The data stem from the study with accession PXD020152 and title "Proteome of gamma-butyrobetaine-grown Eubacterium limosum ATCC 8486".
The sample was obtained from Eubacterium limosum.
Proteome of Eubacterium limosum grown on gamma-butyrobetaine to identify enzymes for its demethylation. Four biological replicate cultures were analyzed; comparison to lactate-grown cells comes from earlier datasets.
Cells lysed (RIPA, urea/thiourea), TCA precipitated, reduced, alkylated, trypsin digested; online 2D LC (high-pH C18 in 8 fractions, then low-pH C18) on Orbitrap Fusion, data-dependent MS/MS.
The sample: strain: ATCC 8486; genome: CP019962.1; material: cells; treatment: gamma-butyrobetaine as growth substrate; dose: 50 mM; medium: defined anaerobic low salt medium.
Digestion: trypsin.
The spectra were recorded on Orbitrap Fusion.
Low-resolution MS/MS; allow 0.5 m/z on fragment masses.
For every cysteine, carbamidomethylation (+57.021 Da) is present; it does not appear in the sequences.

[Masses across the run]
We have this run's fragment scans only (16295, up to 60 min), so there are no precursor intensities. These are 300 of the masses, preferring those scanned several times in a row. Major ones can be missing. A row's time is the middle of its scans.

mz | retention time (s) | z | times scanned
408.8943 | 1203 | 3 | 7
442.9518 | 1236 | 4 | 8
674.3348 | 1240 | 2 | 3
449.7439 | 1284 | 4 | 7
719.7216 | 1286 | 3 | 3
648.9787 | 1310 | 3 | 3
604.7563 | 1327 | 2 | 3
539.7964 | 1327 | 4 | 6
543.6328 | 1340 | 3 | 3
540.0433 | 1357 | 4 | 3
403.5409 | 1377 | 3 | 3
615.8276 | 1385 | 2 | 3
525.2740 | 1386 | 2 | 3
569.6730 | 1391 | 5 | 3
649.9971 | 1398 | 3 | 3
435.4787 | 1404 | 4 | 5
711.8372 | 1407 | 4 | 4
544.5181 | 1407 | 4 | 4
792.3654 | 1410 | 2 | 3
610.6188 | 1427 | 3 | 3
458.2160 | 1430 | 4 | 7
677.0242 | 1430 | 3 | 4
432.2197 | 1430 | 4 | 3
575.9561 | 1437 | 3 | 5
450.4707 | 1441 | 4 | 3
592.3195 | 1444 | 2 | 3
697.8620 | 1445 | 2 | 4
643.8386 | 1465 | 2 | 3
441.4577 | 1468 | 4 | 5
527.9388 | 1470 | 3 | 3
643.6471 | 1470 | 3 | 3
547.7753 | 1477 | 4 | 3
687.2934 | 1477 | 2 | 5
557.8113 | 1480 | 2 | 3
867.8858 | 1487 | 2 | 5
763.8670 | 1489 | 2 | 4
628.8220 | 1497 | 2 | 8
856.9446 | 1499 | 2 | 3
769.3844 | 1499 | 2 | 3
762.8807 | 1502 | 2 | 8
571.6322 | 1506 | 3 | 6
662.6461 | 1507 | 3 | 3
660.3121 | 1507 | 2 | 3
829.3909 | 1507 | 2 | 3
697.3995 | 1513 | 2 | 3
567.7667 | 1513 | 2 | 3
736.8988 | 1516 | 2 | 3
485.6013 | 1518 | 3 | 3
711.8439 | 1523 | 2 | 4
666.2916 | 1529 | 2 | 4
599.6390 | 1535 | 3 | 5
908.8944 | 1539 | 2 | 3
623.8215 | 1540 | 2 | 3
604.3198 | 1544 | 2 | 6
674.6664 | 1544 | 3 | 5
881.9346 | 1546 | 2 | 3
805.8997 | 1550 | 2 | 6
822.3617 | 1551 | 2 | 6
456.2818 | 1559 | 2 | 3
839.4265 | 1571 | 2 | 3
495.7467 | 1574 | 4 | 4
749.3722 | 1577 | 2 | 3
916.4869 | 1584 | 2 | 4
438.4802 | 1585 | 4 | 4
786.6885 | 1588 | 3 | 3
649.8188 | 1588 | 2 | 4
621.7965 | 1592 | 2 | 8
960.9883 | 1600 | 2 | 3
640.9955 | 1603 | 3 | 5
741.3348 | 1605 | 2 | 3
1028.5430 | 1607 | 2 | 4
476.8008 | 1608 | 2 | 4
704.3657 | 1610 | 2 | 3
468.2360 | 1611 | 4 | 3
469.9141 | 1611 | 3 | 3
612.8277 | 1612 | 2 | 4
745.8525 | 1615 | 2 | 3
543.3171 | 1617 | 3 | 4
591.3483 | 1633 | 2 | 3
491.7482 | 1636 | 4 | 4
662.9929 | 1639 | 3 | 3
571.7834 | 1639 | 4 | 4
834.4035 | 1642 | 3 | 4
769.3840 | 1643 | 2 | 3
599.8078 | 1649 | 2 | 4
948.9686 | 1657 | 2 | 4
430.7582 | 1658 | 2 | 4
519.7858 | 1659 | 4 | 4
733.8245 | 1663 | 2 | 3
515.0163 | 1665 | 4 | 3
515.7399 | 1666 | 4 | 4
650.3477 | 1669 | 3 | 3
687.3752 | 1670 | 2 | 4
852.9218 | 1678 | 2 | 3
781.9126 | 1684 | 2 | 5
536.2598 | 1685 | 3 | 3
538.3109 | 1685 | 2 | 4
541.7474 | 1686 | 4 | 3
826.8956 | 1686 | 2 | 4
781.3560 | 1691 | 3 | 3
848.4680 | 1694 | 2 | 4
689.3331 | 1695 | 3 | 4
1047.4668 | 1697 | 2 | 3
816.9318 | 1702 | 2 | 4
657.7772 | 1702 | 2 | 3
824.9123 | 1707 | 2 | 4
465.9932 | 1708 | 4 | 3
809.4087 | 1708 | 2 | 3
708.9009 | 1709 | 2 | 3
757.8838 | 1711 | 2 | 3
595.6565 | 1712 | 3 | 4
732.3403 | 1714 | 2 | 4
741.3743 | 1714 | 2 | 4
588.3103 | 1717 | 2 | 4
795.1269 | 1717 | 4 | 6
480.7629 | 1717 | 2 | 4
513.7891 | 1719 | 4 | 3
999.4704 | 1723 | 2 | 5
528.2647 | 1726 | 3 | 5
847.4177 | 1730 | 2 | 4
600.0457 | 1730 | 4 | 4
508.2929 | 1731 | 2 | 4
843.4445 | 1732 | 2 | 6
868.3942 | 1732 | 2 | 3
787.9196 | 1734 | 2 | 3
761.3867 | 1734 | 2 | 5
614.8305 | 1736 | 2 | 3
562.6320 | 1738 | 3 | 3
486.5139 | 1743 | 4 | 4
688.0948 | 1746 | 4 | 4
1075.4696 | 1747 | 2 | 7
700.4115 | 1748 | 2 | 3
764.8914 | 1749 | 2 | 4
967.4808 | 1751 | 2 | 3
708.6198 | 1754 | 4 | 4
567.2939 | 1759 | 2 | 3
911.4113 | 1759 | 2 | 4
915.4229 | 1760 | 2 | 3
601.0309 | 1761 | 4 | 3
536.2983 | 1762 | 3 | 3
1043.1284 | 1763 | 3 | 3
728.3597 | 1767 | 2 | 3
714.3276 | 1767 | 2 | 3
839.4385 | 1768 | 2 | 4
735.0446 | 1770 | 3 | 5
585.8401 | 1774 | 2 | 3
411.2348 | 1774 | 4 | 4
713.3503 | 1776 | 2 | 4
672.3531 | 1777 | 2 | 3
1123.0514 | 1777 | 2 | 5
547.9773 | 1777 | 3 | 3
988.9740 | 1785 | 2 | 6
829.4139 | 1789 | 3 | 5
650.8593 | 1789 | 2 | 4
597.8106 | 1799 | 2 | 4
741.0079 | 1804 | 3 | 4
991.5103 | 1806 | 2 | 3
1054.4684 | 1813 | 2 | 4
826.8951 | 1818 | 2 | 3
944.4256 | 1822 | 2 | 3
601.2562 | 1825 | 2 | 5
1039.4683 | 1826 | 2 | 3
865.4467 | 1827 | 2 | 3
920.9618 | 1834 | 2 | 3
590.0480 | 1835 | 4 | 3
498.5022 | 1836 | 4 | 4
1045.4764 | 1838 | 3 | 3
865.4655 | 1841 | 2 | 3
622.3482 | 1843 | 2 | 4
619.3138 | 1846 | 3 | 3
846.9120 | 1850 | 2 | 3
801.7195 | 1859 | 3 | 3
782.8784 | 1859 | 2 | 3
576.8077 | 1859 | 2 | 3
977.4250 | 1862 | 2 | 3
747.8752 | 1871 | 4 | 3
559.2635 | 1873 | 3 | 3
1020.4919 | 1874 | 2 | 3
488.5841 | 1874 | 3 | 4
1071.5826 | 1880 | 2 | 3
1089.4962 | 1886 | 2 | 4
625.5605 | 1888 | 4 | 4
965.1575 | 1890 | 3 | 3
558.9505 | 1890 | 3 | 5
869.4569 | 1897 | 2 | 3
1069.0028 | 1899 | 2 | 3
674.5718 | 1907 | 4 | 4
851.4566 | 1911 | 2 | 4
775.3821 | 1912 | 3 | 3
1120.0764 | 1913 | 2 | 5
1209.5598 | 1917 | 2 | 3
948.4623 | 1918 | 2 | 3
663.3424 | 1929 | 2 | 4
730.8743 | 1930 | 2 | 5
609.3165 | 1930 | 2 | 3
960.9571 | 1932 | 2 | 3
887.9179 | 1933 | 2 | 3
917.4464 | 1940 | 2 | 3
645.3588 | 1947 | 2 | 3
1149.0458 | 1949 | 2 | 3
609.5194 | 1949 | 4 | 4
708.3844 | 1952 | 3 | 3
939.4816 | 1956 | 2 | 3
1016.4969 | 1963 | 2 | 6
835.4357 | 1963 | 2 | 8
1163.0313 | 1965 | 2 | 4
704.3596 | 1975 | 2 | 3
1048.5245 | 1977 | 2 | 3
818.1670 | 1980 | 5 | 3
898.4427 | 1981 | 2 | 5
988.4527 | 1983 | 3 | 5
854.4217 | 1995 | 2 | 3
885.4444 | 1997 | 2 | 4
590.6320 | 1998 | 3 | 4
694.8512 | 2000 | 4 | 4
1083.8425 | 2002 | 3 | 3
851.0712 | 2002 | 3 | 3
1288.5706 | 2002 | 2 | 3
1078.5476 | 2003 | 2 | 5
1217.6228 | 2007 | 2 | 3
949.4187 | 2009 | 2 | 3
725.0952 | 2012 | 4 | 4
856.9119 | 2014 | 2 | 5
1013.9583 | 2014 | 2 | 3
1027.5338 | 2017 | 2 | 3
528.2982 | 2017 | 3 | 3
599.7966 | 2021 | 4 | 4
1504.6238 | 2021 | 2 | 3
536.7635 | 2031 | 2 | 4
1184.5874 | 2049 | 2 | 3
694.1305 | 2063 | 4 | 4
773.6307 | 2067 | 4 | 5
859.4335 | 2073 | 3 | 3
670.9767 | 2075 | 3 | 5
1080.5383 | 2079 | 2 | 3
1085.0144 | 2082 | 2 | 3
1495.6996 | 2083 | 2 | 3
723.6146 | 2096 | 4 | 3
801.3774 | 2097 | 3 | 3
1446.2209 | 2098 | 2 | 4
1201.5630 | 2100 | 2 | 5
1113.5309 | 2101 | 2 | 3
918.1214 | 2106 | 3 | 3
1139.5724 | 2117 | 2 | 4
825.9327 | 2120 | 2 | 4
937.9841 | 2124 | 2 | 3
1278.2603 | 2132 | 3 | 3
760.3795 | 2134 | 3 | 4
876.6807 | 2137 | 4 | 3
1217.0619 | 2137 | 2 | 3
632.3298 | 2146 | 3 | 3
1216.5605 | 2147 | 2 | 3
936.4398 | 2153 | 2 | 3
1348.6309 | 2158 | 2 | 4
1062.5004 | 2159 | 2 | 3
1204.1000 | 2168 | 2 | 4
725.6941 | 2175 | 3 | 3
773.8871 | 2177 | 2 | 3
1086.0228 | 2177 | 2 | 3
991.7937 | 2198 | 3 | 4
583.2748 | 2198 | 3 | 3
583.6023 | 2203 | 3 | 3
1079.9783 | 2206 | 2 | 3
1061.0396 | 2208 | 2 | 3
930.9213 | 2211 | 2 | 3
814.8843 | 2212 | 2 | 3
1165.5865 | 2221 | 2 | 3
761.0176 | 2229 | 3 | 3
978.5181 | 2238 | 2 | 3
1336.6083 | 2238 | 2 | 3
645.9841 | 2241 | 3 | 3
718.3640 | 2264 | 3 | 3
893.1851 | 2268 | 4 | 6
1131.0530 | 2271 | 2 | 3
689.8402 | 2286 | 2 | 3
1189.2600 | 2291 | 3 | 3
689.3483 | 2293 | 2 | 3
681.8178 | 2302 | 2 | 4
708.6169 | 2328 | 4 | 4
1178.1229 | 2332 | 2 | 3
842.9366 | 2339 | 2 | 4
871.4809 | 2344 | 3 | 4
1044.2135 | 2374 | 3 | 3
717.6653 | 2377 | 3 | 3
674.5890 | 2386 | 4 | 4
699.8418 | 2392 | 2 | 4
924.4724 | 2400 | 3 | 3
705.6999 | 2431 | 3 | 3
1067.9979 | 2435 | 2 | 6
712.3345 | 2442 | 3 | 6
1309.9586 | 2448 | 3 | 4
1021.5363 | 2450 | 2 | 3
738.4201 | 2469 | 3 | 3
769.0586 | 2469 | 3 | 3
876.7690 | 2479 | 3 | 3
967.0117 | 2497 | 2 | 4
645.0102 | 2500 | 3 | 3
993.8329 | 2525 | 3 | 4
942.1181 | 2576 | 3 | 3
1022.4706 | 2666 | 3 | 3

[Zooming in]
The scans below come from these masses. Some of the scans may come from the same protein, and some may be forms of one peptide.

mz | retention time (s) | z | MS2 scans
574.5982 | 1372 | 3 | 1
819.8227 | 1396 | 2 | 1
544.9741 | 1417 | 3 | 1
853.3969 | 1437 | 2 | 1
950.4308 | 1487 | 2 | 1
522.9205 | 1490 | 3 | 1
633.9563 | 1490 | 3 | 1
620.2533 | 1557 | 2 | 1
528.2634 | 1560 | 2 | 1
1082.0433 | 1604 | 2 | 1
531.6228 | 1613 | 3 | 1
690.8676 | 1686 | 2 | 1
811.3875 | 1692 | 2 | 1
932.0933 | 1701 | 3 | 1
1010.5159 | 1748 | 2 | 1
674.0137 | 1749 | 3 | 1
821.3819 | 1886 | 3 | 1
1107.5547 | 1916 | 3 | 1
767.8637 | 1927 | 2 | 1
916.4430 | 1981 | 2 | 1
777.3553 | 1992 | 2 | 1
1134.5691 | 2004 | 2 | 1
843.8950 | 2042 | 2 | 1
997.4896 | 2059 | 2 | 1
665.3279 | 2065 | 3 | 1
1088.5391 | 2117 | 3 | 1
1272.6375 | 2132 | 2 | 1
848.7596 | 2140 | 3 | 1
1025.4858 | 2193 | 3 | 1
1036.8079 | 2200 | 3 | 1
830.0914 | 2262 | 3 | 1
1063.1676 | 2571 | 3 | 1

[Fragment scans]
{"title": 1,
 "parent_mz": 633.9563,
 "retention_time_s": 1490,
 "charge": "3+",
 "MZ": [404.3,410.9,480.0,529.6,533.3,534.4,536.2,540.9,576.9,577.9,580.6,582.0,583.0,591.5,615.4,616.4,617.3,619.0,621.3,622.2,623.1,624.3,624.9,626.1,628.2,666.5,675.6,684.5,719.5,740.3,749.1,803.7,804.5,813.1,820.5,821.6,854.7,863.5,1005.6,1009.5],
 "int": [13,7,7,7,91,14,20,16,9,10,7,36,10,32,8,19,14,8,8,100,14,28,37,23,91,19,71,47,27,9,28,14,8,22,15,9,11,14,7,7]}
Fragment ions: 404.3 = y3 | 533.3 = y4 | 719.5 = y6 | 820.5 = y7 | 410.9 = y7++ | 1009.5 = b8 | 540.9 = b9++ | 591.5 = b10++ | 684.5 = b12++ | 749.1 = b13++ | 813.1 = b14++ | 863.5 = b15++ | 615.4 = y5-NH3 | 675.6 = b12-H2O++ | 628.2 = precursor-H2O+++ | 534.4 = y4 M+1 | 821.6 = y7 M+1
Possible sequences:
1) LYHDGYMEATSVEQTR - 0.99

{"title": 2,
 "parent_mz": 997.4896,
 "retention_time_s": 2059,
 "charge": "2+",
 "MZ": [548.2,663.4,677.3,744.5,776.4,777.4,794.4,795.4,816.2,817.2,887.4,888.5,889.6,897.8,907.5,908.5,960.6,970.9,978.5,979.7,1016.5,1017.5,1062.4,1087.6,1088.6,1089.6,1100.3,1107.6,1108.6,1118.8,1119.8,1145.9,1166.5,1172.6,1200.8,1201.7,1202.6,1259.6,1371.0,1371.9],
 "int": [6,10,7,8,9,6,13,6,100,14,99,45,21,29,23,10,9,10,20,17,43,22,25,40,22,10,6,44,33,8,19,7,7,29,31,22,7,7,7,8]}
Fragment ions: 548.2 = y4 | 677.3 = y5 | 887.4 = y7 | 1016.5 = y8 | 1087.6 = y9 | 1200.8 = y10 | 816.2 = y14++ | 794.4 = b7 | 907.5 = b8 | 978.5 = b9 | 1107.6 = b10 | 663.4 = b6-H2O | 776.4 = b7-H2O | 795.4 = b7 M+1 | 888.5 = y7 M+1 | 908.5 = b8 M+1 | 1017.5 = y8 M+1 | 1088.6 = y9 M+1 | 1108.6 = b10 M+1 | 1201.7 = y10 M+1
Possible sequences:
1) EAYPYGLLAEPLENCVR - 0.99

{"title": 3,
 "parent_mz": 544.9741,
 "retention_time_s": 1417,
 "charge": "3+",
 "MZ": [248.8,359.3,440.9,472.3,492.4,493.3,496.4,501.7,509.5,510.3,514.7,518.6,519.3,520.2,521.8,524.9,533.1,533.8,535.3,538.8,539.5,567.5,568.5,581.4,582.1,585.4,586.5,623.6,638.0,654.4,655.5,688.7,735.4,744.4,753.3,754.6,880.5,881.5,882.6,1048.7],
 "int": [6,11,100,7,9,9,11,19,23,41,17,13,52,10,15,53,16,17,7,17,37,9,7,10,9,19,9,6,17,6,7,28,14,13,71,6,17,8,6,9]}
Fragment ions: 496.4 = y4 | 248.8 = y4++ | 567.5 = y5 | 654.4 = y6 | 880.5 = y8 | 440.9 = y8++ | 524.9 = y10++ | 581.4 = y11++ | 688.7 = y13++ | 753.3 = y14++ | 472.3 = b4 | 585.4 = b5 | 533.8 = b10++ | 359.3 = y3 or b3 | 638.0 = y12++ or b12++ | 1048.7 = y10 or b10-H2O | 586.5 = b5 M+1 | 881.5 = y8 M+1
Possible sequences:
1) KETILPAPESAHAIR - 0.99

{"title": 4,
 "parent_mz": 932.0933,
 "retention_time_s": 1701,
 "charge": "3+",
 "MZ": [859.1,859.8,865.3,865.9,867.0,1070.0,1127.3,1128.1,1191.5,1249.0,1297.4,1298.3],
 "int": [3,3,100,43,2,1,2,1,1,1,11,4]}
Fragment ions: 1127.3 = y19++ | 1297.4 = y22++ | 865.3 = y22+++
Possible sequences:
1) SLPDQDENTTEIFNTETHAQYSPR selected as M+1 - 0.55
2) something unlisted - 0.45

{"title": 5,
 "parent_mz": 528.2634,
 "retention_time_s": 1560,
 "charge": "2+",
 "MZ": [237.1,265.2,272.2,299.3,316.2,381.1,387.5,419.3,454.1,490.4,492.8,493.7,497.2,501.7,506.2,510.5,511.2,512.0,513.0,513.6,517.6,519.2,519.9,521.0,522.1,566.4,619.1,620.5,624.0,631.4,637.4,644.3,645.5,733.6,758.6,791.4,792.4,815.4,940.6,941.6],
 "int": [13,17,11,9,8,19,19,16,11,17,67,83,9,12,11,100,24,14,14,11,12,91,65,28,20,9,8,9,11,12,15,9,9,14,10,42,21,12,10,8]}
Fragment ions: 419.3 = y3 | 490.4 = y4 | 791.4 = y7 | 265.2 = b2 | 566.4 = b5 | 637.4 = b6 | 237.1 = a2 | 519.2 = precursor-H2O++ | 792.4 = y7 M+1
Possible sequences:
1) YTTAEALMR - 0.99

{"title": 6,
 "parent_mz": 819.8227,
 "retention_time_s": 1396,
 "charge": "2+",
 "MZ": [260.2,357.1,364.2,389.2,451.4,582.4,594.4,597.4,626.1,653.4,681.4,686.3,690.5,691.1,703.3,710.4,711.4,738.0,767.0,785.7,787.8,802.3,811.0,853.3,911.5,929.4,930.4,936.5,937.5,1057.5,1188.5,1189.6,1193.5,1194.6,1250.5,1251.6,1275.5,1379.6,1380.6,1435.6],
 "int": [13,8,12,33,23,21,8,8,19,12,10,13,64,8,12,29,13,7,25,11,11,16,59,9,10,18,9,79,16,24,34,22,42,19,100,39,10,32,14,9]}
Fragment ions: 364.2 = y3 | 451.4 = y4 | 582.4 = y5 | 653.4 = y6 | 710.4 = y7 | 936.5 = y9 | 1193.5 = y11 | 597.4 = y11++ | 1250.5 = y12 | 626.1 = y12++ | 1379.6 = y13 | 690.5 = y13++ | 260.2 = b2 | 389.2 = b3 | 703.3 = b6 | 929.4 = b8 | 1057.5 = b10 | 1188.5 = b11 | 1275.5 = b12 | 1435.6 = b13 | 681.4 = y13-H2O++ | 686.3 = b6-NH3 | 911.5 = b8-H2O | 811.0 = precursor-H2O++ | 711.4 = y7 M+1 | 930.4 = b8 M+1 | 937.5 = y9 M+1 | 1189.6 = b11 M+1 | 1194.6 = y11 M+1 | 1251.6 = y12 M+1 | 1380.6 = y13 M+1
Possible sequences:
1) CVEGPCPEGAMSCGK - 0.99

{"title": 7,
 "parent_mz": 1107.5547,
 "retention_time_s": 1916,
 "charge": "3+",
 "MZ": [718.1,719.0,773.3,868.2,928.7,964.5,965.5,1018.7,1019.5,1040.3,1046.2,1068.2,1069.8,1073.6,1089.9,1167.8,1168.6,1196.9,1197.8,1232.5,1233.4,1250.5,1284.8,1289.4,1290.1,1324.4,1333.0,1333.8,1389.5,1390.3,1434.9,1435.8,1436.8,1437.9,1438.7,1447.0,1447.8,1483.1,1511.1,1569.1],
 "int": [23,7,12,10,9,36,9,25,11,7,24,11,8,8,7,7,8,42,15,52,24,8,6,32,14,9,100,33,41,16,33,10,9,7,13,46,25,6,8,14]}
Fragment ions: 1073.6 = y10 | 1434.9 = y13 | 718.1 = y13++ | 868.2 = y16++ | 1018.7 = y19++ | 1068.2 = y20++ | 1196.9 = y23++ | 1232.5 = y24++ | 1289.4 = y25++ | 1333.0 = y26++ | 1389.5 = y27++ | 1447.0 = y28++ | 1511.1 = y30++ | 1046.2 = y31+++ | 1069.8 = y32+++ | 928.7 = b10 | 1284.8 = b14 | 1438.7 = b29++ | 1435.8 = y13 M+1
Possible sequences:
1) LADGADLSNAGEAVSTITAQPTYGGYHTIALNK selected as M+1 - 0.80
2) LADGADLSNAGEAVSTITAQ(deam)PTYGGYHTIALNK - 0.05
3) something unlisted - 0.15

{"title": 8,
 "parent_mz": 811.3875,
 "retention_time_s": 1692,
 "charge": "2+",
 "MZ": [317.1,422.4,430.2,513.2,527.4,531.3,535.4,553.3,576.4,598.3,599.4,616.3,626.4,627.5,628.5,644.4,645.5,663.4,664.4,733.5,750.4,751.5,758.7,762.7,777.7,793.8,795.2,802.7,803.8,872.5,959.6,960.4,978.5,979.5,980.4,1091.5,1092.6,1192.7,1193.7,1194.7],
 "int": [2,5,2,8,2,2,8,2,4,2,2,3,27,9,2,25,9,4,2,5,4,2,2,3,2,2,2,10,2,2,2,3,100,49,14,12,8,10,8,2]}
Fragment ions: 576.4 = y5 | 663.4 = y6 | 750.4 = y7 | 978.5 = y9 | 1091.5 = y10 | 1192.7 = y11 | 430.2 = b4 | 531.3 = b5 | 644.4 = b6 | 872.5 = b8 | 960.4 = y9-H2O | 513.2 = b5-H2O | 626.4 = b6-H2O | 616.3 = a6 | 802.7 = precursor-H2O++ | 627.5 = b6-H2O M+1 | 645.5 = b6 M+1 | 664.4 = y6 M+1 | 751.5 = y7 M+1 | 979.5 = y9 M+1 | 1092.6 = y10 M+1 | 1193.7 = y11 M+1
Possible sequences:
1) VGCLTLPMSSGNTER - 0.99

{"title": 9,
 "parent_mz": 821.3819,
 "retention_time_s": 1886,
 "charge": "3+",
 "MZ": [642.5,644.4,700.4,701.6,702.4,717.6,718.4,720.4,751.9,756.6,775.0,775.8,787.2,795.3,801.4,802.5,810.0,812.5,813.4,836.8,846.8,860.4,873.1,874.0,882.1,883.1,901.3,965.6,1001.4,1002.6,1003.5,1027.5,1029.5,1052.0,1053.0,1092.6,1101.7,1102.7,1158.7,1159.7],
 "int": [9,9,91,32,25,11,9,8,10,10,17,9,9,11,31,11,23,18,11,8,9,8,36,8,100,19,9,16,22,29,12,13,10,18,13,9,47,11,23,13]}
Fragment ions: 700.4 = y6 | 801.4 = y7 | 1029.5 = y9 | 860.4 = b8 | 717.6 = b13++ | 775.0 = b14++ | 882.1 = b16++ | 1052.0 = b19++ | 1101.7 = b20++ | 873.1 = b16-H2O++ | 1158.7 = y10 or b21++ | 701.6 = y6 M+1 | 802.5 = y7 M+1
Possible sequences:
1) LCYSHAGAAEIMEDLTPENVNK - 0.90

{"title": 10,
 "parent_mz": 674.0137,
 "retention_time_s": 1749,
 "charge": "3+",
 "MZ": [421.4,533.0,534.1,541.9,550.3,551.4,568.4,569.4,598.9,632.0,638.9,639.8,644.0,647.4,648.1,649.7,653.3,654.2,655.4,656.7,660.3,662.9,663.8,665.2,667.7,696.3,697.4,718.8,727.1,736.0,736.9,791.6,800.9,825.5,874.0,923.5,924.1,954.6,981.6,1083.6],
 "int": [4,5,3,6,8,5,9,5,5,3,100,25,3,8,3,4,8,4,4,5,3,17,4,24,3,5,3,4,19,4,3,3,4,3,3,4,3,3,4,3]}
Fragment ions: 421.4 = y3 | 825.5 = y6 | 954.6 = y7 | 541.9 = y8++ | 568.4 = b5 | 736.0 = b12++ | 874.0 = b14++ | 727.1 = y11++ or b12-H2O++
Possible sequences:
1) LVQQVQQNQEQFEFVR - 0.99

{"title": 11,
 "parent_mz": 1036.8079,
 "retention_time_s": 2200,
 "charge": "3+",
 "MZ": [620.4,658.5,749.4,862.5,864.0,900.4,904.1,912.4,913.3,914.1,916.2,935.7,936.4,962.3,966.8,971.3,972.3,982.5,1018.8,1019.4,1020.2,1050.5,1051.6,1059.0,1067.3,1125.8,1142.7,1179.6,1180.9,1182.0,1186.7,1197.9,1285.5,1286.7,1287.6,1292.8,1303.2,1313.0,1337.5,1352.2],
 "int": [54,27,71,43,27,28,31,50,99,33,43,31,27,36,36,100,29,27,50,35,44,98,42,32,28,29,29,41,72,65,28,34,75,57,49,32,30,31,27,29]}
Fragment ions: 620.4 = y5 | 749.4 = y6 | 862.5 = y7 | 1050.5 = y9 | 1179.6 = y10 | 1292.8 = y11 | 912.4 = y16++ | 962.3 = y17++ | 658.5 = b7 | 1186.7 = b12 | 1285.5 = b13 | 1180.9 = b23++ | 1303.2 = y24-H2O++ | 900.4 = b18-H2O++ or b18-NH3++ | 1051.6 = y9 M+1 | 1286.7 = b13 M+1
Possible sequences:
1) GDLSLGDANDEVVNCSGLLEGMIETENTR - 0.90

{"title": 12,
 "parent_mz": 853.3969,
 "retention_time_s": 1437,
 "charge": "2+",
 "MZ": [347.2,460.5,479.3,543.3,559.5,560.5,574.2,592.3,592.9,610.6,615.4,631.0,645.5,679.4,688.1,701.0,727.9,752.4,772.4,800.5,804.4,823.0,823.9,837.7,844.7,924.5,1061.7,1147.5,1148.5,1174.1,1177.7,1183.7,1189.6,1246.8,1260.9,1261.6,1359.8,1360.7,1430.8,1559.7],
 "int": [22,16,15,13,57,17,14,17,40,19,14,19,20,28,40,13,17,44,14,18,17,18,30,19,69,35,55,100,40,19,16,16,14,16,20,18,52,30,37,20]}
Fragment ions: 347.2 = y3 | 460.5 = y4 | 559.5 = y5 | 837.7 = y7 | 924.5 = y8 | 1061.7 = y9 | 1189.6 = y10 | 1260.9 = y11 | 631.0 = y11++ | 688.1 = y12++ | 752.4 = y13++ | 645.5 = b6 | 1147.5 = b10 | 1246.8 = b11 | 1359.8 = b12 | 1430.8 = b13 | 1559.7 = b14 | 844.7 = precursor-H2O++ | 560.5 = y5 M+1 | 1148.5 = b10 M+1 | 1360.7 = b12 M+1
Possible sequences:
1) AMENAQHSYDVIAEK - 0.99

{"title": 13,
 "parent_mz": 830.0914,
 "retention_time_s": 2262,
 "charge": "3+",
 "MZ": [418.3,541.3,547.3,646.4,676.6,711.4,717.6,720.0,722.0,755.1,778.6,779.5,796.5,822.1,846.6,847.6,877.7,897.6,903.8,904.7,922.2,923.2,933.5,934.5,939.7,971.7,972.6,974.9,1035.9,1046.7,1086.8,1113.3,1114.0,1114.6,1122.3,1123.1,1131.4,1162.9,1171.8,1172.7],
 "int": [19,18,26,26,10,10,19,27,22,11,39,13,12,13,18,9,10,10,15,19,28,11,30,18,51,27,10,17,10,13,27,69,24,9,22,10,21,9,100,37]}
Fragment ions: 418.3 = y4 | 547.3 = y5 | 646.4 = y6 | 717.6 = y7 | 846.6 = y8 | 933.5 = y9 | 1046.7 = y10 | 541.3 = b5 | 722.0 = b15++ | 778.6 = b16++ | 822.1 = b17++ | 922.2 = b19++ | 971.7 = b20++ | 1035.9 = b21++ | 1086.8 = b22++ | 1122.3 = b23++ | 1171.8 = b24++ | 877.7 = b18-H2O++ | 1113.3 = b23-H2O++ | 796.5 = b8 or y16++ | 897.6 = b9 or y18++ | 847.6 = y8 M+1 | 934.5 = y9 M+1
Possible sequences:
1) ILAENPGTTGSLGCAISEAVETAVK - 0.90

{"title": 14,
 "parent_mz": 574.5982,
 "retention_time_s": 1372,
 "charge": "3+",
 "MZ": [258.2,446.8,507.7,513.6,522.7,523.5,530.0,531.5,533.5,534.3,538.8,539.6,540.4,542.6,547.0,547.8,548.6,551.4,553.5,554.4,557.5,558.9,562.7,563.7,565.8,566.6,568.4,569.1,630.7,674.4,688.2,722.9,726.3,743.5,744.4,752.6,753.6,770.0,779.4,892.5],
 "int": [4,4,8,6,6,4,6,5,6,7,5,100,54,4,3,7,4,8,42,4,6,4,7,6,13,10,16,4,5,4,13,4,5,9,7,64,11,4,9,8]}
Fragment ions: 674.4 = y6 | 531.5 = y9++ | 630.7 = y11++ | 752.6 = y13++ | 258.2 = y2-H2O | 743.5 = y13-H2O++ | 779.4 = b14-H2O++ | 688.2 = y12++ or b12++
Possible sequences:
1) AM(ox)ENAQHSYDVIAEK - 0.99

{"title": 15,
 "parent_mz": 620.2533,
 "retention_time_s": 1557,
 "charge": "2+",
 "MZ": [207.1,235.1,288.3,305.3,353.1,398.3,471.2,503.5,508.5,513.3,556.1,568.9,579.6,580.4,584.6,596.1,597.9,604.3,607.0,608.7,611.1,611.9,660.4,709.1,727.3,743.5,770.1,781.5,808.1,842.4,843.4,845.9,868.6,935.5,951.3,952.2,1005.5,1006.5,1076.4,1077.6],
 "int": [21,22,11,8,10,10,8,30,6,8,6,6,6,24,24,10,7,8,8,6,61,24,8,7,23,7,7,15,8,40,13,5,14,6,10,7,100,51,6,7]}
Fragment ions: 305.3 = y3 | 580.4 = y5 | 727.3 = y6 | 842.4 = y7 | 1005.5 = y8 | 503.5 = y8++ | 235.1 = b2 | 398.3 = b3 | 513.3 = b4 | 660.4 = b5 | 935.5 = b7 | 207.1 = a2 | 611.1 = precursor-H2O++ | 843.4 = y7 M+1 | 1006.5 = y8 M+1
Possible sequences:
1) YAYDFCDTGK - 0.99

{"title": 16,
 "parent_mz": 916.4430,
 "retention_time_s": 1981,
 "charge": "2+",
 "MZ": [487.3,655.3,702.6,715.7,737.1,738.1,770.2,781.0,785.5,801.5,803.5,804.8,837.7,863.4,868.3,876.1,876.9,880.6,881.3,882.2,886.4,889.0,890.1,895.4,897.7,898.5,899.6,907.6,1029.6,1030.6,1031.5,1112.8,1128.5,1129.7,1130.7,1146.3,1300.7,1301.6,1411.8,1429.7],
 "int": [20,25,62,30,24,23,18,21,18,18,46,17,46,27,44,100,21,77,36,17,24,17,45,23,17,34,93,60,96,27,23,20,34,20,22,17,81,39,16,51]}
Fragment ions: 702.6 = y6 | 801.5 = y7 | 1029.6 = y9 | 1128.5 = y10 | 1300.7 = y12 | 1429.7 = y13 | 715.7 = y13++ | 781.0 = y14++ | 837.7 = y15++ | 803.5 = b8 | 1130.7 = b11 | 1411.8 = y13-H2O | 785.5 = b8-H2O | 907.6 = precursor-H2O++ | 1030.6 = y9 M+1 | 1129.7 = y10 M+1 | 1301.6 = y12 M+1
Possible sequences:
1) SALMEN(deam)GVLDVSYYAAK - 0.95

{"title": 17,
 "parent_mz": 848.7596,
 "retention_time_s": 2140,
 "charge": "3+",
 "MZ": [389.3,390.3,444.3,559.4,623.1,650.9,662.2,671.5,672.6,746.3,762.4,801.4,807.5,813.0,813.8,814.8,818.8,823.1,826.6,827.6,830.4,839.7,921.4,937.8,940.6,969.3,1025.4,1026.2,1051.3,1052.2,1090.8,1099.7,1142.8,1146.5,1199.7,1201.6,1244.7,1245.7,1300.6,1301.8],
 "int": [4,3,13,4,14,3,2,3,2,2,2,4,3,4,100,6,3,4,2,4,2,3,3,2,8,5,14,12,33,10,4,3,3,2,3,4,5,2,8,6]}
Fragment ions: 444.3 = y4 | 671.5 = y6 | 1244.7 = y11 | 623.1 = y11++ | 1201.6 = b10 | 1300.6 = b11 | 650.9 = b11++ | 1051.3 = b18++ | 1099.7 = b19++ | 1199.7 = b21++ | 921.4 = b8-H2O | 1245.7 = y11 M+1 | 1301.8 = b11 M+1
Possible sequences:
1) YVTEGQFNYVVPYEIANIPEAK - 0.90

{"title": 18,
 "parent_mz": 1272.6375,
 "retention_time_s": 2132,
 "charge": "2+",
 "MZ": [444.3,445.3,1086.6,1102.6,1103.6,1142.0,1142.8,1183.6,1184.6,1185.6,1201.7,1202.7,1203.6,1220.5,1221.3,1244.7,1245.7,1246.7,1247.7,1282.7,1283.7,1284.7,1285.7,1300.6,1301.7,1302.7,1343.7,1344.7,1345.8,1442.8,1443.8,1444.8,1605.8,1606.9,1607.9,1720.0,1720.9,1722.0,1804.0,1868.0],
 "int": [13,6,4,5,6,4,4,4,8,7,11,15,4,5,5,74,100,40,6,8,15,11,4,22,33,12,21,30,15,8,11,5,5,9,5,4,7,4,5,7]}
The same neutral mass as scan 17, at another charge and at about the same time. The peaks in common include that scan's b10, b11, y4 and y11.
Fragment ions: 444.3 = y4 | 1244.7 = y11 | 1343.7 = y12 | 1442.8 = y13 | 1605.8 = y14 | 1720.0 = y15 | 1102.6 = b9 | 1201.7 = b10 | 1300.6 = b11 | 1183.6 = b10-H2O | 1184.6 = b10-NH3 | 1282.7 = b11-H2O | 1283.7 = b11-NH3 | 1185.6 = b10-NH3 M+1 | 1284.7 = b11-NH3 M+1
Possible sequences:
1) YVTEGQFNYVVPYEIANIPEAK - 0.90

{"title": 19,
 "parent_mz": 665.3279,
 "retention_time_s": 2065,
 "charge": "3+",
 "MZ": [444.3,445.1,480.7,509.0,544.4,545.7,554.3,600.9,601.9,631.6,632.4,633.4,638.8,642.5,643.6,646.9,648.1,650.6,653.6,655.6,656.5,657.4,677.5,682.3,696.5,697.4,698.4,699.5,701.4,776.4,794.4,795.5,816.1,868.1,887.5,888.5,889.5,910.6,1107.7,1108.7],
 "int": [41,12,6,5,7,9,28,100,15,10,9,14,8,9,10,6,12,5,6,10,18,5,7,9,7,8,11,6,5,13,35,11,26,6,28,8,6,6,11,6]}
Same neutral mass as scan 2, in a different charge state and at about the same time. Recurring here: that scan's b7, b10, y7 and y14++.
Fragment ions: 887.5 = y7 | 444.3 = y7++ | 509.0 = y8++ | 544.4 = y9++ | 600.9 = y10++ | 816.1 = y14++ | 794.4 = b7 | 1107.7 = b10 | 554.3 = b10++ | 910.6 = b16++ | 776.4 = b7-H2O | 480.7 = b9-H2O++ | 795.5 = b7 M+1 | 888.5 = y7 M+1 | 1108.7 = b10 M+1
Possible sequences:
1) EAYPYGLLAEPLENCVR - 0.90

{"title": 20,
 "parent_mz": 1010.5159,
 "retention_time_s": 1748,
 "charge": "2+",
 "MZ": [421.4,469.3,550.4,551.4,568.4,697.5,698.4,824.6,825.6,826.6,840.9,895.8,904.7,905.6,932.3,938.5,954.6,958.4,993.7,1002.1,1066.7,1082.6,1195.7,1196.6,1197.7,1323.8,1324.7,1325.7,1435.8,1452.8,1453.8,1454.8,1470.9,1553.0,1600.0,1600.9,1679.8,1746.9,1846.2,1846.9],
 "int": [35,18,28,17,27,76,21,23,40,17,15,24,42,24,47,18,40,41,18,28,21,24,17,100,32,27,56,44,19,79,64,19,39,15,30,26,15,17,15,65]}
The same neutral mass as scan 10, at another charge and at about the same time. The peaks in common include that scan's b5, y3, y6 and y7.
Fragment ions: 421.4 = y3 | 697.5 = y5 | 825.6 = y6 | 954.6 = y7 | 1082.6 = y8 | 1196.6 = y9 | 1324.7 = y10 | 1452.8 = y11 | 1679.8 = y13 | 840.9 = y13++ | 904.7 = y14++ | 469.3 = b4 | 568.4 = b5 | 824.6 = b7 | 938.5 = b8 | 1066.7 = b9 | 1195.7 = b10 | 1323.8 = b11 | 1470.9 = b12 | 1600.0 = b13 | 1746.9 = b14 | 1846.2 = b15 | 1435.8 = y11-NH3 | 550.4 = y4 or b5-H2O | 698.4 = y5 M+1 | 826.6 = y6 M+1 | 1197.7 = y9 M+1 | 1325.7 = y10 M+1 | 1453.8 = y11 M+1 | 1600.9 = b13 M+1
Possible sequences:
1) LVQQVQQNQEQFEFVR - 0.99

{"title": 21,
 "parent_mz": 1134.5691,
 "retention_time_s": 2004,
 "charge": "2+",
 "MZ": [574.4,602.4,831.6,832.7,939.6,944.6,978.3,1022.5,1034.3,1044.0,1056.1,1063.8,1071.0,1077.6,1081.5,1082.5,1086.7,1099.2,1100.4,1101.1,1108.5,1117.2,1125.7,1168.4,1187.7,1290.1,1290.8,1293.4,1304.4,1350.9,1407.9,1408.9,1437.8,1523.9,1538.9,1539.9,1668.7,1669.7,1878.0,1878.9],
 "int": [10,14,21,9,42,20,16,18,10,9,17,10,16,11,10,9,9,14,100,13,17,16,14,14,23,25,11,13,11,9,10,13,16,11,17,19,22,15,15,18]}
Fragment ions: 602.4 = y7 | 831.6 = y9 | 944.6 = y10 | 1100.4 = y12 | 1187.7 = y13 | 1350.9 = y14 | 1407.9 = y15 | 1878.0 = y19 | 939.6 = y19++ | 1077.6 = y21++ | 1081.5 = b10 | 1168.4 = b11 | 1437.8 = b14 | 1063.8 = b10-H2O | 1538.9 = y16 or b15 | 1125.7 = precursor-H2O++ | 832.7 = y9 M+1 | 1082.5 = b10 M+1 | 1878.9 = y19 M+1
Possible sequences:
1) GGYLPIEMGYSGVITQGGGGQVK - 0.99

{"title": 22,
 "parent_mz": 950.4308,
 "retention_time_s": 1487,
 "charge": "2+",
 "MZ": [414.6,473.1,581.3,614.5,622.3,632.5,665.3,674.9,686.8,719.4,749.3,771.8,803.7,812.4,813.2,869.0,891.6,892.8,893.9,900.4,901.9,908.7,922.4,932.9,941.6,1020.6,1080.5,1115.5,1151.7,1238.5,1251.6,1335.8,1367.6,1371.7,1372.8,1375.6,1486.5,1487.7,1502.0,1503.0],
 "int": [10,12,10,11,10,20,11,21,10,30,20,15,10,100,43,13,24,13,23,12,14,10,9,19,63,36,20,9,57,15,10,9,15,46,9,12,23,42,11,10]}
Fragment ions: 632.5 = y5 | 719.4 = y6 | 891.6 = y8 | 1020.6 = y9 | 1151.7 = y10 | 1371.7 = y12 | 812.4 = y14++ | 893.9 = y15++ | 749.3 = b6 | 1080.5 = b9 | 1367.6 = b12 | 941.6 = precursor-H2O++ | 1372.8 = y12 M+1
Possible sequences:
1) LYHDGYMEATSVEQTR - 0.99

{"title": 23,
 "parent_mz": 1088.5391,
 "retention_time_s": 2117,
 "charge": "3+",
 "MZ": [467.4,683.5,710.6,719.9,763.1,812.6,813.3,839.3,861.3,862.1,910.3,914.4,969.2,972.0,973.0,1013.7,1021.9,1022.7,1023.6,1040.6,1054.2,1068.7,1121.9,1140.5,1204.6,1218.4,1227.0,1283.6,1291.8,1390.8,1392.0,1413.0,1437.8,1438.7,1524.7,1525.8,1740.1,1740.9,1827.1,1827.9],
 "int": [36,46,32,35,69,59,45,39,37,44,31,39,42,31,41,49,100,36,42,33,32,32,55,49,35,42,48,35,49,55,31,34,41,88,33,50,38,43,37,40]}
Fragment ions: 467.4 = y3 | 839.3 = y7 | 1140.5 = y10 | 1437.8 = y13 | 1524.7 = y14 | 763.1 = y14++ | 1021.9 = y19++ | 1121.9 = y21++ | 1227.0 = y23++ | 683.5 = b6 | 812.6 = b7 | 1438.7 = b13 | 1740.1 = b16 | 1827.1 = b17 | 914.4 = b17++ | 1827.9 = b17 M+1
Possible sequences:
1) IVEVLEEPISITDETASPSLTAEDGSIEYR - 0.90

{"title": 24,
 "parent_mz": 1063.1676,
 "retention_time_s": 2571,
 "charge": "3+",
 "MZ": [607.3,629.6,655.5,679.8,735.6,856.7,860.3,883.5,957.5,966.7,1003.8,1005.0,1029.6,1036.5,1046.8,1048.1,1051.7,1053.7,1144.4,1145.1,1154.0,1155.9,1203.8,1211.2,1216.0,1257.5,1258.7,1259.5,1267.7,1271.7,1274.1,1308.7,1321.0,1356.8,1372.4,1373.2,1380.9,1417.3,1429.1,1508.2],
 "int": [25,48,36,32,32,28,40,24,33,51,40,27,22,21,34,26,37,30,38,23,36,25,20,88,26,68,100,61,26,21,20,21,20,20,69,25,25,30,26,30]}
Fragment ions: 607.3 = y5 | 1257.5 = y10 | 629.6 = y10++ | 860.3 = y14++ | 1003.8 = y17++ | 1380.9 = y24++ | 655.5 = b6 | 883.5 = b8 | 1053.7 = b10 | 1356.8 = b13 | 1154.0 = b21++ | 735.6 = b14++ or y6
Possible sequences:
1) NTVLQVIDGLESSIMDNTPDYFQGDPYR - 0.90

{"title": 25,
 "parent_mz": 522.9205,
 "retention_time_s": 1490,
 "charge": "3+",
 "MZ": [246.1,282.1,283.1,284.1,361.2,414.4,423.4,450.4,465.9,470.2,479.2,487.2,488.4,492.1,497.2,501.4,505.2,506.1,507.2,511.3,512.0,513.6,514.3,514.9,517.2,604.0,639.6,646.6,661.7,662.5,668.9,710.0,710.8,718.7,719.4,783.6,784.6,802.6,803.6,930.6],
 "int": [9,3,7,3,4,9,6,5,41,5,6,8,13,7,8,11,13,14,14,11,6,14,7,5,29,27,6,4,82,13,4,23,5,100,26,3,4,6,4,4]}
Fragment ions: 930.6 = y8 | 465.9 = y8++ | 604.0 = y10++ | 661.7 = y11++ | 718.7 = y12++ | 246.1 = b2 | 361.2 = b3 | 513.6 = y9-H2O++ | 506.1 = b4-H2O | 517.2 = precursor-H2O+++
Possible sequences:
1) MNDYIPSDKDLQK - 0.99

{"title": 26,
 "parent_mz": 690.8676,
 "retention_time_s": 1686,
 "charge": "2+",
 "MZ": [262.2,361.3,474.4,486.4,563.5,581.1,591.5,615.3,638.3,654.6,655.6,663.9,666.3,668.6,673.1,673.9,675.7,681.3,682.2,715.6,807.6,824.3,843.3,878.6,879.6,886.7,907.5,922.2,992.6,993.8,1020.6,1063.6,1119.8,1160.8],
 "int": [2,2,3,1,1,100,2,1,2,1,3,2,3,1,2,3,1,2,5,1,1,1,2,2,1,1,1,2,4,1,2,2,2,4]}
Fragment ions: 262.2 = y2 | 474.4 = y4 | 878.6 = y7 | 1063.6 = y9 | 1160.8 = y10 | 581.1 = y10++ | 666.3 = b6 | 907.5 = b8 | 1020.6 = b9 | 1119.8 = b10 | 682.2 = precursor-H2O++ | 879.6 = y7 M+1
Possible sequences:
1) GYPANYQIIVSR - 0.99

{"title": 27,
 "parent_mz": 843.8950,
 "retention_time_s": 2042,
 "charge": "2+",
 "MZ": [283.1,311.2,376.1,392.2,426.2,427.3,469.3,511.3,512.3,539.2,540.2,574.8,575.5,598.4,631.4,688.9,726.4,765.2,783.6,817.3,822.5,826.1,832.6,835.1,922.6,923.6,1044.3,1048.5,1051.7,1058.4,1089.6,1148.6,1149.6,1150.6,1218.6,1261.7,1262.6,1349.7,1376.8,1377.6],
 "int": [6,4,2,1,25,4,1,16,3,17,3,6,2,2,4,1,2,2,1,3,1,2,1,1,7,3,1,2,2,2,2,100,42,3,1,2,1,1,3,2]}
Fragment ions: 469.3 = y3 | 598.4 = y4 | 726.4 = y5 | 922.6 = y7 | 1148.6 = y9 | 574.8 = y9++ | 1261.7 = y10 | 631.4 = y10++ | 1376.8 = y11 | 311.2 = b2 | 426.2 = b3 | 539.2 = b4 | 1089.6 = b9 | 1349.7 = b11 | 283.1 = a2 | 511.3 = a4 | 427.3 = b3 M+1 | 540.2 = b4 M+1 | 923.6 = y7 M+1 | 1149.6 = y9 M+1 | 1262.6 = y10 M+1 | 1377.6 = y11 M+1
Possible sequences:
1) YFDIPEPVQEMYR - 0.99

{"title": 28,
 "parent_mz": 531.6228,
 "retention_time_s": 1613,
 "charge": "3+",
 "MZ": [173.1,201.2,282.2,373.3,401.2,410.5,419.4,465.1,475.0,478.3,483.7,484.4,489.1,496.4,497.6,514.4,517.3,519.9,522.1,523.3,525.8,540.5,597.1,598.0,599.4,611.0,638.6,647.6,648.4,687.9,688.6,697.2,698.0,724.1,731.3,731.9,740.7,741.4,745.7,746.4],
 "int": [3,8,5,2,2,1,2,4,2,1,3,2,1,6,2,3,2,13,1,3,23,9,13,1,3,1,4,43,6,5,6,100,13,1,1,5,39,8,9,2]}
Fragment ions: 599.4 = y5 | 483.7 = y8++ | 540.5 = y9++ | 597.1 = y10++ | 647.6 = y11++ | 697.2 = y12++ | 465.1 = y12+++ | 740.7 = y13++ | 201.2 = b2 | 514.4 = b5 | 687.9 = y12-H2O++ | 282.2 = b3-H2O | 496.4 = b5-H2O | 173.1 = a2 | 525.8 = precursor-H2O+++ | 497.6 = b5-H2O M+1
Possible sequences:
1) LSVTLIEHTPEPEK - 0.99

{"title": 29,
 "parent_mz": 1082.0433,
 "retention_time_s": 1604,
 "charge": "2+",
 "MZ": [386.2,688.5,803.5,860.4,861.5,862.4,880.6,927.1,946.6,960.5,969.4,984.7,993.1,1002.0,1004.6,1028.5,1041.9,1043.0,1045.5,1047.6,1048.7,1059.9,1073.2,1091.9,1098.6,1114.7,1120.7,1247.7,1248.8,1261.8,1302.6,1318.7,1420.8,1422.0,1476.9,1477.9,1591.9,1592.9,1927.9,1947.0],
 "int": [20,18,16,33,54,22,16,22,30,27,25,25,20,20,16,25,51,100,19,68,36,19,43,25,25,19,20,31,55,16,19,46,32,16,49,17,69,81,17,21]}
Fragment ions: 861.5 = y8 | 960.5 = y9 | 1047.6 = y10 | 1247.7 = y12 | 1318.7 = y13 | 1476.9 = y15 | 1591.9 = y16 | 860.4 = y17++ | 946.6 = y19++ | 1302.6 = b14 | 1098.6 = b12-H2O | 1927.9 = b20-H2O | 1073.2 = precursor-H2O++ | 862.4 = y8 M+1 | 1048.7 = y10 M+1 | 1477.9 = y15 M+1 | 1592.9 = y16 M+1
Possible sequences:
1) LSATAQN(deam)GTASLSVAENTEVAK - 0.80
2) something unlisted - 0.20

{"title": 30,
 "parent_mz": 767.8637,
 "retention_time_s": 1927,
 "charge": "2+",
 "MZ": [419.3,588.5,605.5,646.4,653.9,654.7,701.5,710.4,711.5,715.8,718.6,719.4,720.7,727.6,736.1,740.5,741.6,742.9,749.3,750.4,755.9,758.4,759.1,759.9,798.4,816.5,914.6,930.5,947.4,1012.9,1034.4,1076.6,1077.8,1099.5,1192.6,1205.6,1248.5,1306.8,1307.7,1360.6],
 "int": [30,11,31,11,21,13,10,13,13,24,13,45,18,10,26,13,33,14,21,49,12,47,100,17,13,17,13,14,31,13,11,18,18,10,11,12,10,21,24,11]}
Fragment ions: 419.3 = y3 | 605.5 = y4 | 719.4 = y5 | 947.4 = y7 | 1076.6 = y8 | 1205.6 = y9 | 1306.8 = y10 | 653.9 = y10++ | 718.6 = y11++ | 816.5 = b7 | 930.5 = b8 | 1360.6 = b11 | 701.5 = y5-H2O | 798.4 = b7-H2O | 1099.5 = b9-NH3 | 588.5 = b5 or y4-NH3 | 759.1 = precursor-H2O++
Possible sequences:
1) VETEEDLNWMIR - 0.99

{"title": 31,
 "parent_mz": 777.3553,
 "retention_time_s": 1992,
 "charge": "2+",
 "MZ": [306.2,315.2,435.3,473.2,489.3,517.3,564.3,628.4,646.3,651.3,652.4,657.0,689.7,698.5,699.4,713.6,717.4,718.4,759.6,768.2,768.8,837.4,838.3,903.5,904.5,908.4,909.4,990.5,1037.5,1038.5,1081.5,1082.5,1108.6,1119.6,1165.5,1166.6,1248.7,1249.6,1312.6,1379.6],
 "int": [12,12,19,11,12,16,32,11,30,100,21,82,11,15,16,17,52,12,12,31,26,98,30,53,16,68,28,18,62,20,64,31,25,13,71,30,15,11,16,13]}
Fragment ions: 306.2 = y2 | 435.3 = y3 | 564.3 = y4 | 651.3 = y5 | 837.4 = y6 | 908.4 = y7 | 1037.5 = y8 | 1108.6 = y9 | 1165.5 = y10 | 1312.6 = y11 | 657.0 = y11++ | 713.6 = y12++ | 517.3 = b6 | 646.3 = b7 | 717.4 = b8 | 903.5 = b9 | 990.5 = b10 | 1119.6 = b11 | 1248.7 = b12 | 1379.6 = b13 | 628.4 = b7-H2O | 699.4 = b8-H2O | 489.3 = a6 | 768.2 = precursor-H2O++ | 652.4 = y5 M+1 | 718.4 = b8 M+1 | 838.3 = y6 M+1 | 904.5 = b9 M+1 | 909.4 = y7 M+1 | 1038.5 = y8 M+1 | 1166.6 = y10 M+1 | 1249.6 = b12 M+1
Possible sequences:
1) AGIFGAEAWSEEMR - 0.99

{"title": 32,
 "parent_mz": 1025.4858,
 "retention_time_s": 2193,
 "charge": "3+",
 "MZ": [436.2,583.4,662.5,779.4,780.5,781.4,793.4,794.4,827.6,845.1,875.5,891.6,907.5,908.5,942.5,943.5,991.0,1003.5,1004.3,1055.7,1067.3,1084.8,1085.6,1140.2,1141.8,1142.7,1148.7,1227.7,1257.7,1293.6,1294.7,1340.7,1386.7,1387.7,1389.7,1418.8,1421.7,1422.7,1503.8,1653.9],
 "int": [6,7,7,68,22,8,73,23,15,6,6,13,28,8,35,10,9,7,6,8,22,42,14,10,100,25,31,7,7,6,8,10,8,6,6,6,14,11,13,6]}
Fragment ions: 436.2 = y3 | 583.4 = y4 | 779.4 = y6 | 942.5 = y7 | 1055.7 = y8 | 1257.7 = y10 | 1386.7 = y11 | 1653.9 = y14 | 827.6 = y14++ | 891.6 = y15++ | 1084.8 = y19++ | 1141.8 = y20++ | 793.4 = b7 | 907.5 = b8 | 1293.6 = b12 | 1421.7 = b13 | 845.1 = b16++ | 1067.3 = b20++ | 1148.7 = b21++ | 780.5 = y6 M+1 | 794.4 = b7 M+1 | 908.5 = b8 M+1 | 943.5 = y7 M+1 | 1387.7 = y11 M+1 | 1422.7 = b13 M+1
Possible sequences:
1) EQPDPLINPGTMQPAVESDLYPVFCEK - 0.90

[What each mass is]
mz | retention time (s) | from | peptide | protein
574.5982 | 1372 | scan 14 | AM(ox)ENAQHSYDVIAEK | thyX
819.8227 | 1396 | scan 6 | CVEGPCPEGAMSCGK | thyX
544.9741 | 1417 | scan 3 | KETILPAPESAHAIR | tryptophan synthase (A0ABT5UL52)
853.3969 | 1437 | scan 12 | AMENAQHSYDVIAEK | thyX
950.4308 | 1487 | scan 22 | LYHDGYMEATSVEQTR | tryptophan synthase (A0ABT5UL52)
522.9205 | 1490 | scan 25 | MNDYIPSDKDLQK | tryptophan synthase (A0ABT5UL52)
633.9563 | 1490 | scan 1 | LYHDGYMEATSVEQTR | tryptophan synthase (A0ABT5UL52)
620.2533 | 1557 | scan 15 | YAYDFCDTGK | tryptophan synthase (A0ABT5UL52)
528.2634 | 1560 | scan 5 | YTTAEALMR | Uncharacterized protein (A0AAC9QU83)
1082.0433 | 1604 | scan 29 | LSATAQN(deam)GTASLSVAENTEVAK (uncertain) | Peptidase C1A papain C-terminal domain-containing protein (A0AAC9QVJ9), if the peptide is right
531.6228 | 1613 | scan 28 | LSVTLIEHTPEPEK | thyX
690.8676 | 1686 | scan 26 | GYPANYQIIVSR | Phenylacetate-coenzyme A ligase (A0AAC9W3Q2)
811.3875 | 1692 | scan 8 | VGCLTLPMSSGNTER | Phenylacetate-coenzyme A ligase (A0AAC9W3Q2)
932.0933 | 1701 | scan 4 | SLPDQDENTTEIFNTETHAQYSPR selected as M+1 (uncertain) | Peptidase C1A papain C-terminal domain-containing protein (A0AAC9QVJ9), if the peptide is right
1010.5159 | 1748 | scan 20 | LVQQVQQNQEQFEFVR | Uncharacterized protein (A0AAC9QU83)
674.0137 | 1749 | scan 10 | LVQQVQQNQEQFEFVR | Uncharacterized protein (A0AAC9QU83)
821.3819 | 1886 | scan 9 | LCYSHAGAAEIMEDLTPENVNK | thyX
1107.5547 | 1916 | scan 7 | LADGADLSNAGEAVSTITAQPTYGGYHTIALNK selected as M+1 (uncertain) | Peptidase C1A papain C-terminal domain-containing protein (A0AAC9QVJ9)
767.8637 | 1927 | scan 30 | VETEEDLNWMIR | Uncharacterized protein (A0AAC9QU83)
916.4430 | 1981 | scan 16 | SALMEN(deam)GVLDVSYYAAK | Peptidase C1A papain C-terminal domain-containing protein (A0AAC9QVJ9)
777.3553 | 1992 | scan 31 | AGIFGAEAWSEEMR | Phenylacetate-coenzyme A ligase (A0AAC9W3Q2)
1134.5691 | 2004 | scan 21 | GGYLPIEMGYSGVITQGGGGQVK | Peptidase C1A papain C-terminal domain-containing protein (A0AAC9QVJ9)
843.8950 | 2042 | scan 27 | YFDIPEPVQEMYR | tryptophan synthase (A0ABT5UL52)
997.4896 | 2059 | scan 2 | EAYPYGLLAEPLENCVR | Phenylacetate-coenzyme A ligase (A0AAC9W3Q2)
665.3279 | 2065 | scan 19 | EAYPYGLLAEPLENCVR | Phenylacetate-coenzyme A ligase (A0AAC9W3Q2)
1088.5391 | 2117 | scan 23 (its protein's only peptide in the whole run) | IVEVLEEPISITDETASPSLTAEDGSIEYR | ABC transporter (A0AAC9QRA4) (rests on one peptide)
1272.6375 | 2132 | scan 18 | YVTEGQFNYVVPYEIANIPEAK | thyX
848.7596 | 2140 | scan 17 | YVTEGQFNYVVPYEIANIPEAK | thyX
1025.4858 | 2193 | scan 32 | EQPDPLINPGTMQPAVESDLYPVFCEK | tryptophan synthase (A0ABT5UL52)
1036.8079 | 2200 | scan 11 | GDLSLGDANDEVVNCSGLLEGMIETENTR | Uncharacterized protein (A0AAC9QU83)
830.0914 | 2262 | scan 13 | ILAENPGTTGSLGCAISEAVETAVK | tryptophan synthase (A0ABT5UL52)
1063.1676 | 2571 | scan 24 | NTVLQVIDGLESSIMDNTPDYFQGDPYR | Uncharacterized protein (A0AAC9QU83)

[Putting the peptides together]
- Scans 1, 3, 13, 15, 22, 25, 27 and 32: 7 peptides of tryptophan synthase (PTZ04_05210, A0ABT5UL52). These scans cover residues 28-54, 66-78, 198-222, 308-317, 353-368, 379-393 and 434-446 of its 459 residues.
- Scans 2, 8, 19, 26 and 31: 4 peptides of Phenylacetate-coenzyme A ligase (B2M23_11515, A0AAC9W3Q2). These scans cover residues 72-88, 153-167, 207-220 and 351-362 of its 433 residues.
- Scans 5, 10, 11, 20, 24 and 30: 5 peptides of Uncharacterized protein (B2M23_09760, A0AAC9QU83). These scans cover residues 135-162, 226-254, 566-574, 717-732 and 750-761 of its 789 residues.
- Scans 6, 9, 12, 14, 17, 18 and 28: 5 peptides of Flavin-dependent thymidylate synthase (thyX, A0AAC9W3D8). These scans cover residues 5-18, 26-47, 96-117, 123-137 and 231-245 of its 256 residues.
- Scans 7, 16 and 21: 3 peptides of Peptidase C1A papain C-terminal domain-containing protein (B2M23_13730, A0AAC9QVJ9). These scans cover residues 258-274, 440-472 and 493-515 of its 872 residues. Scans 4 and 29 may belong here too.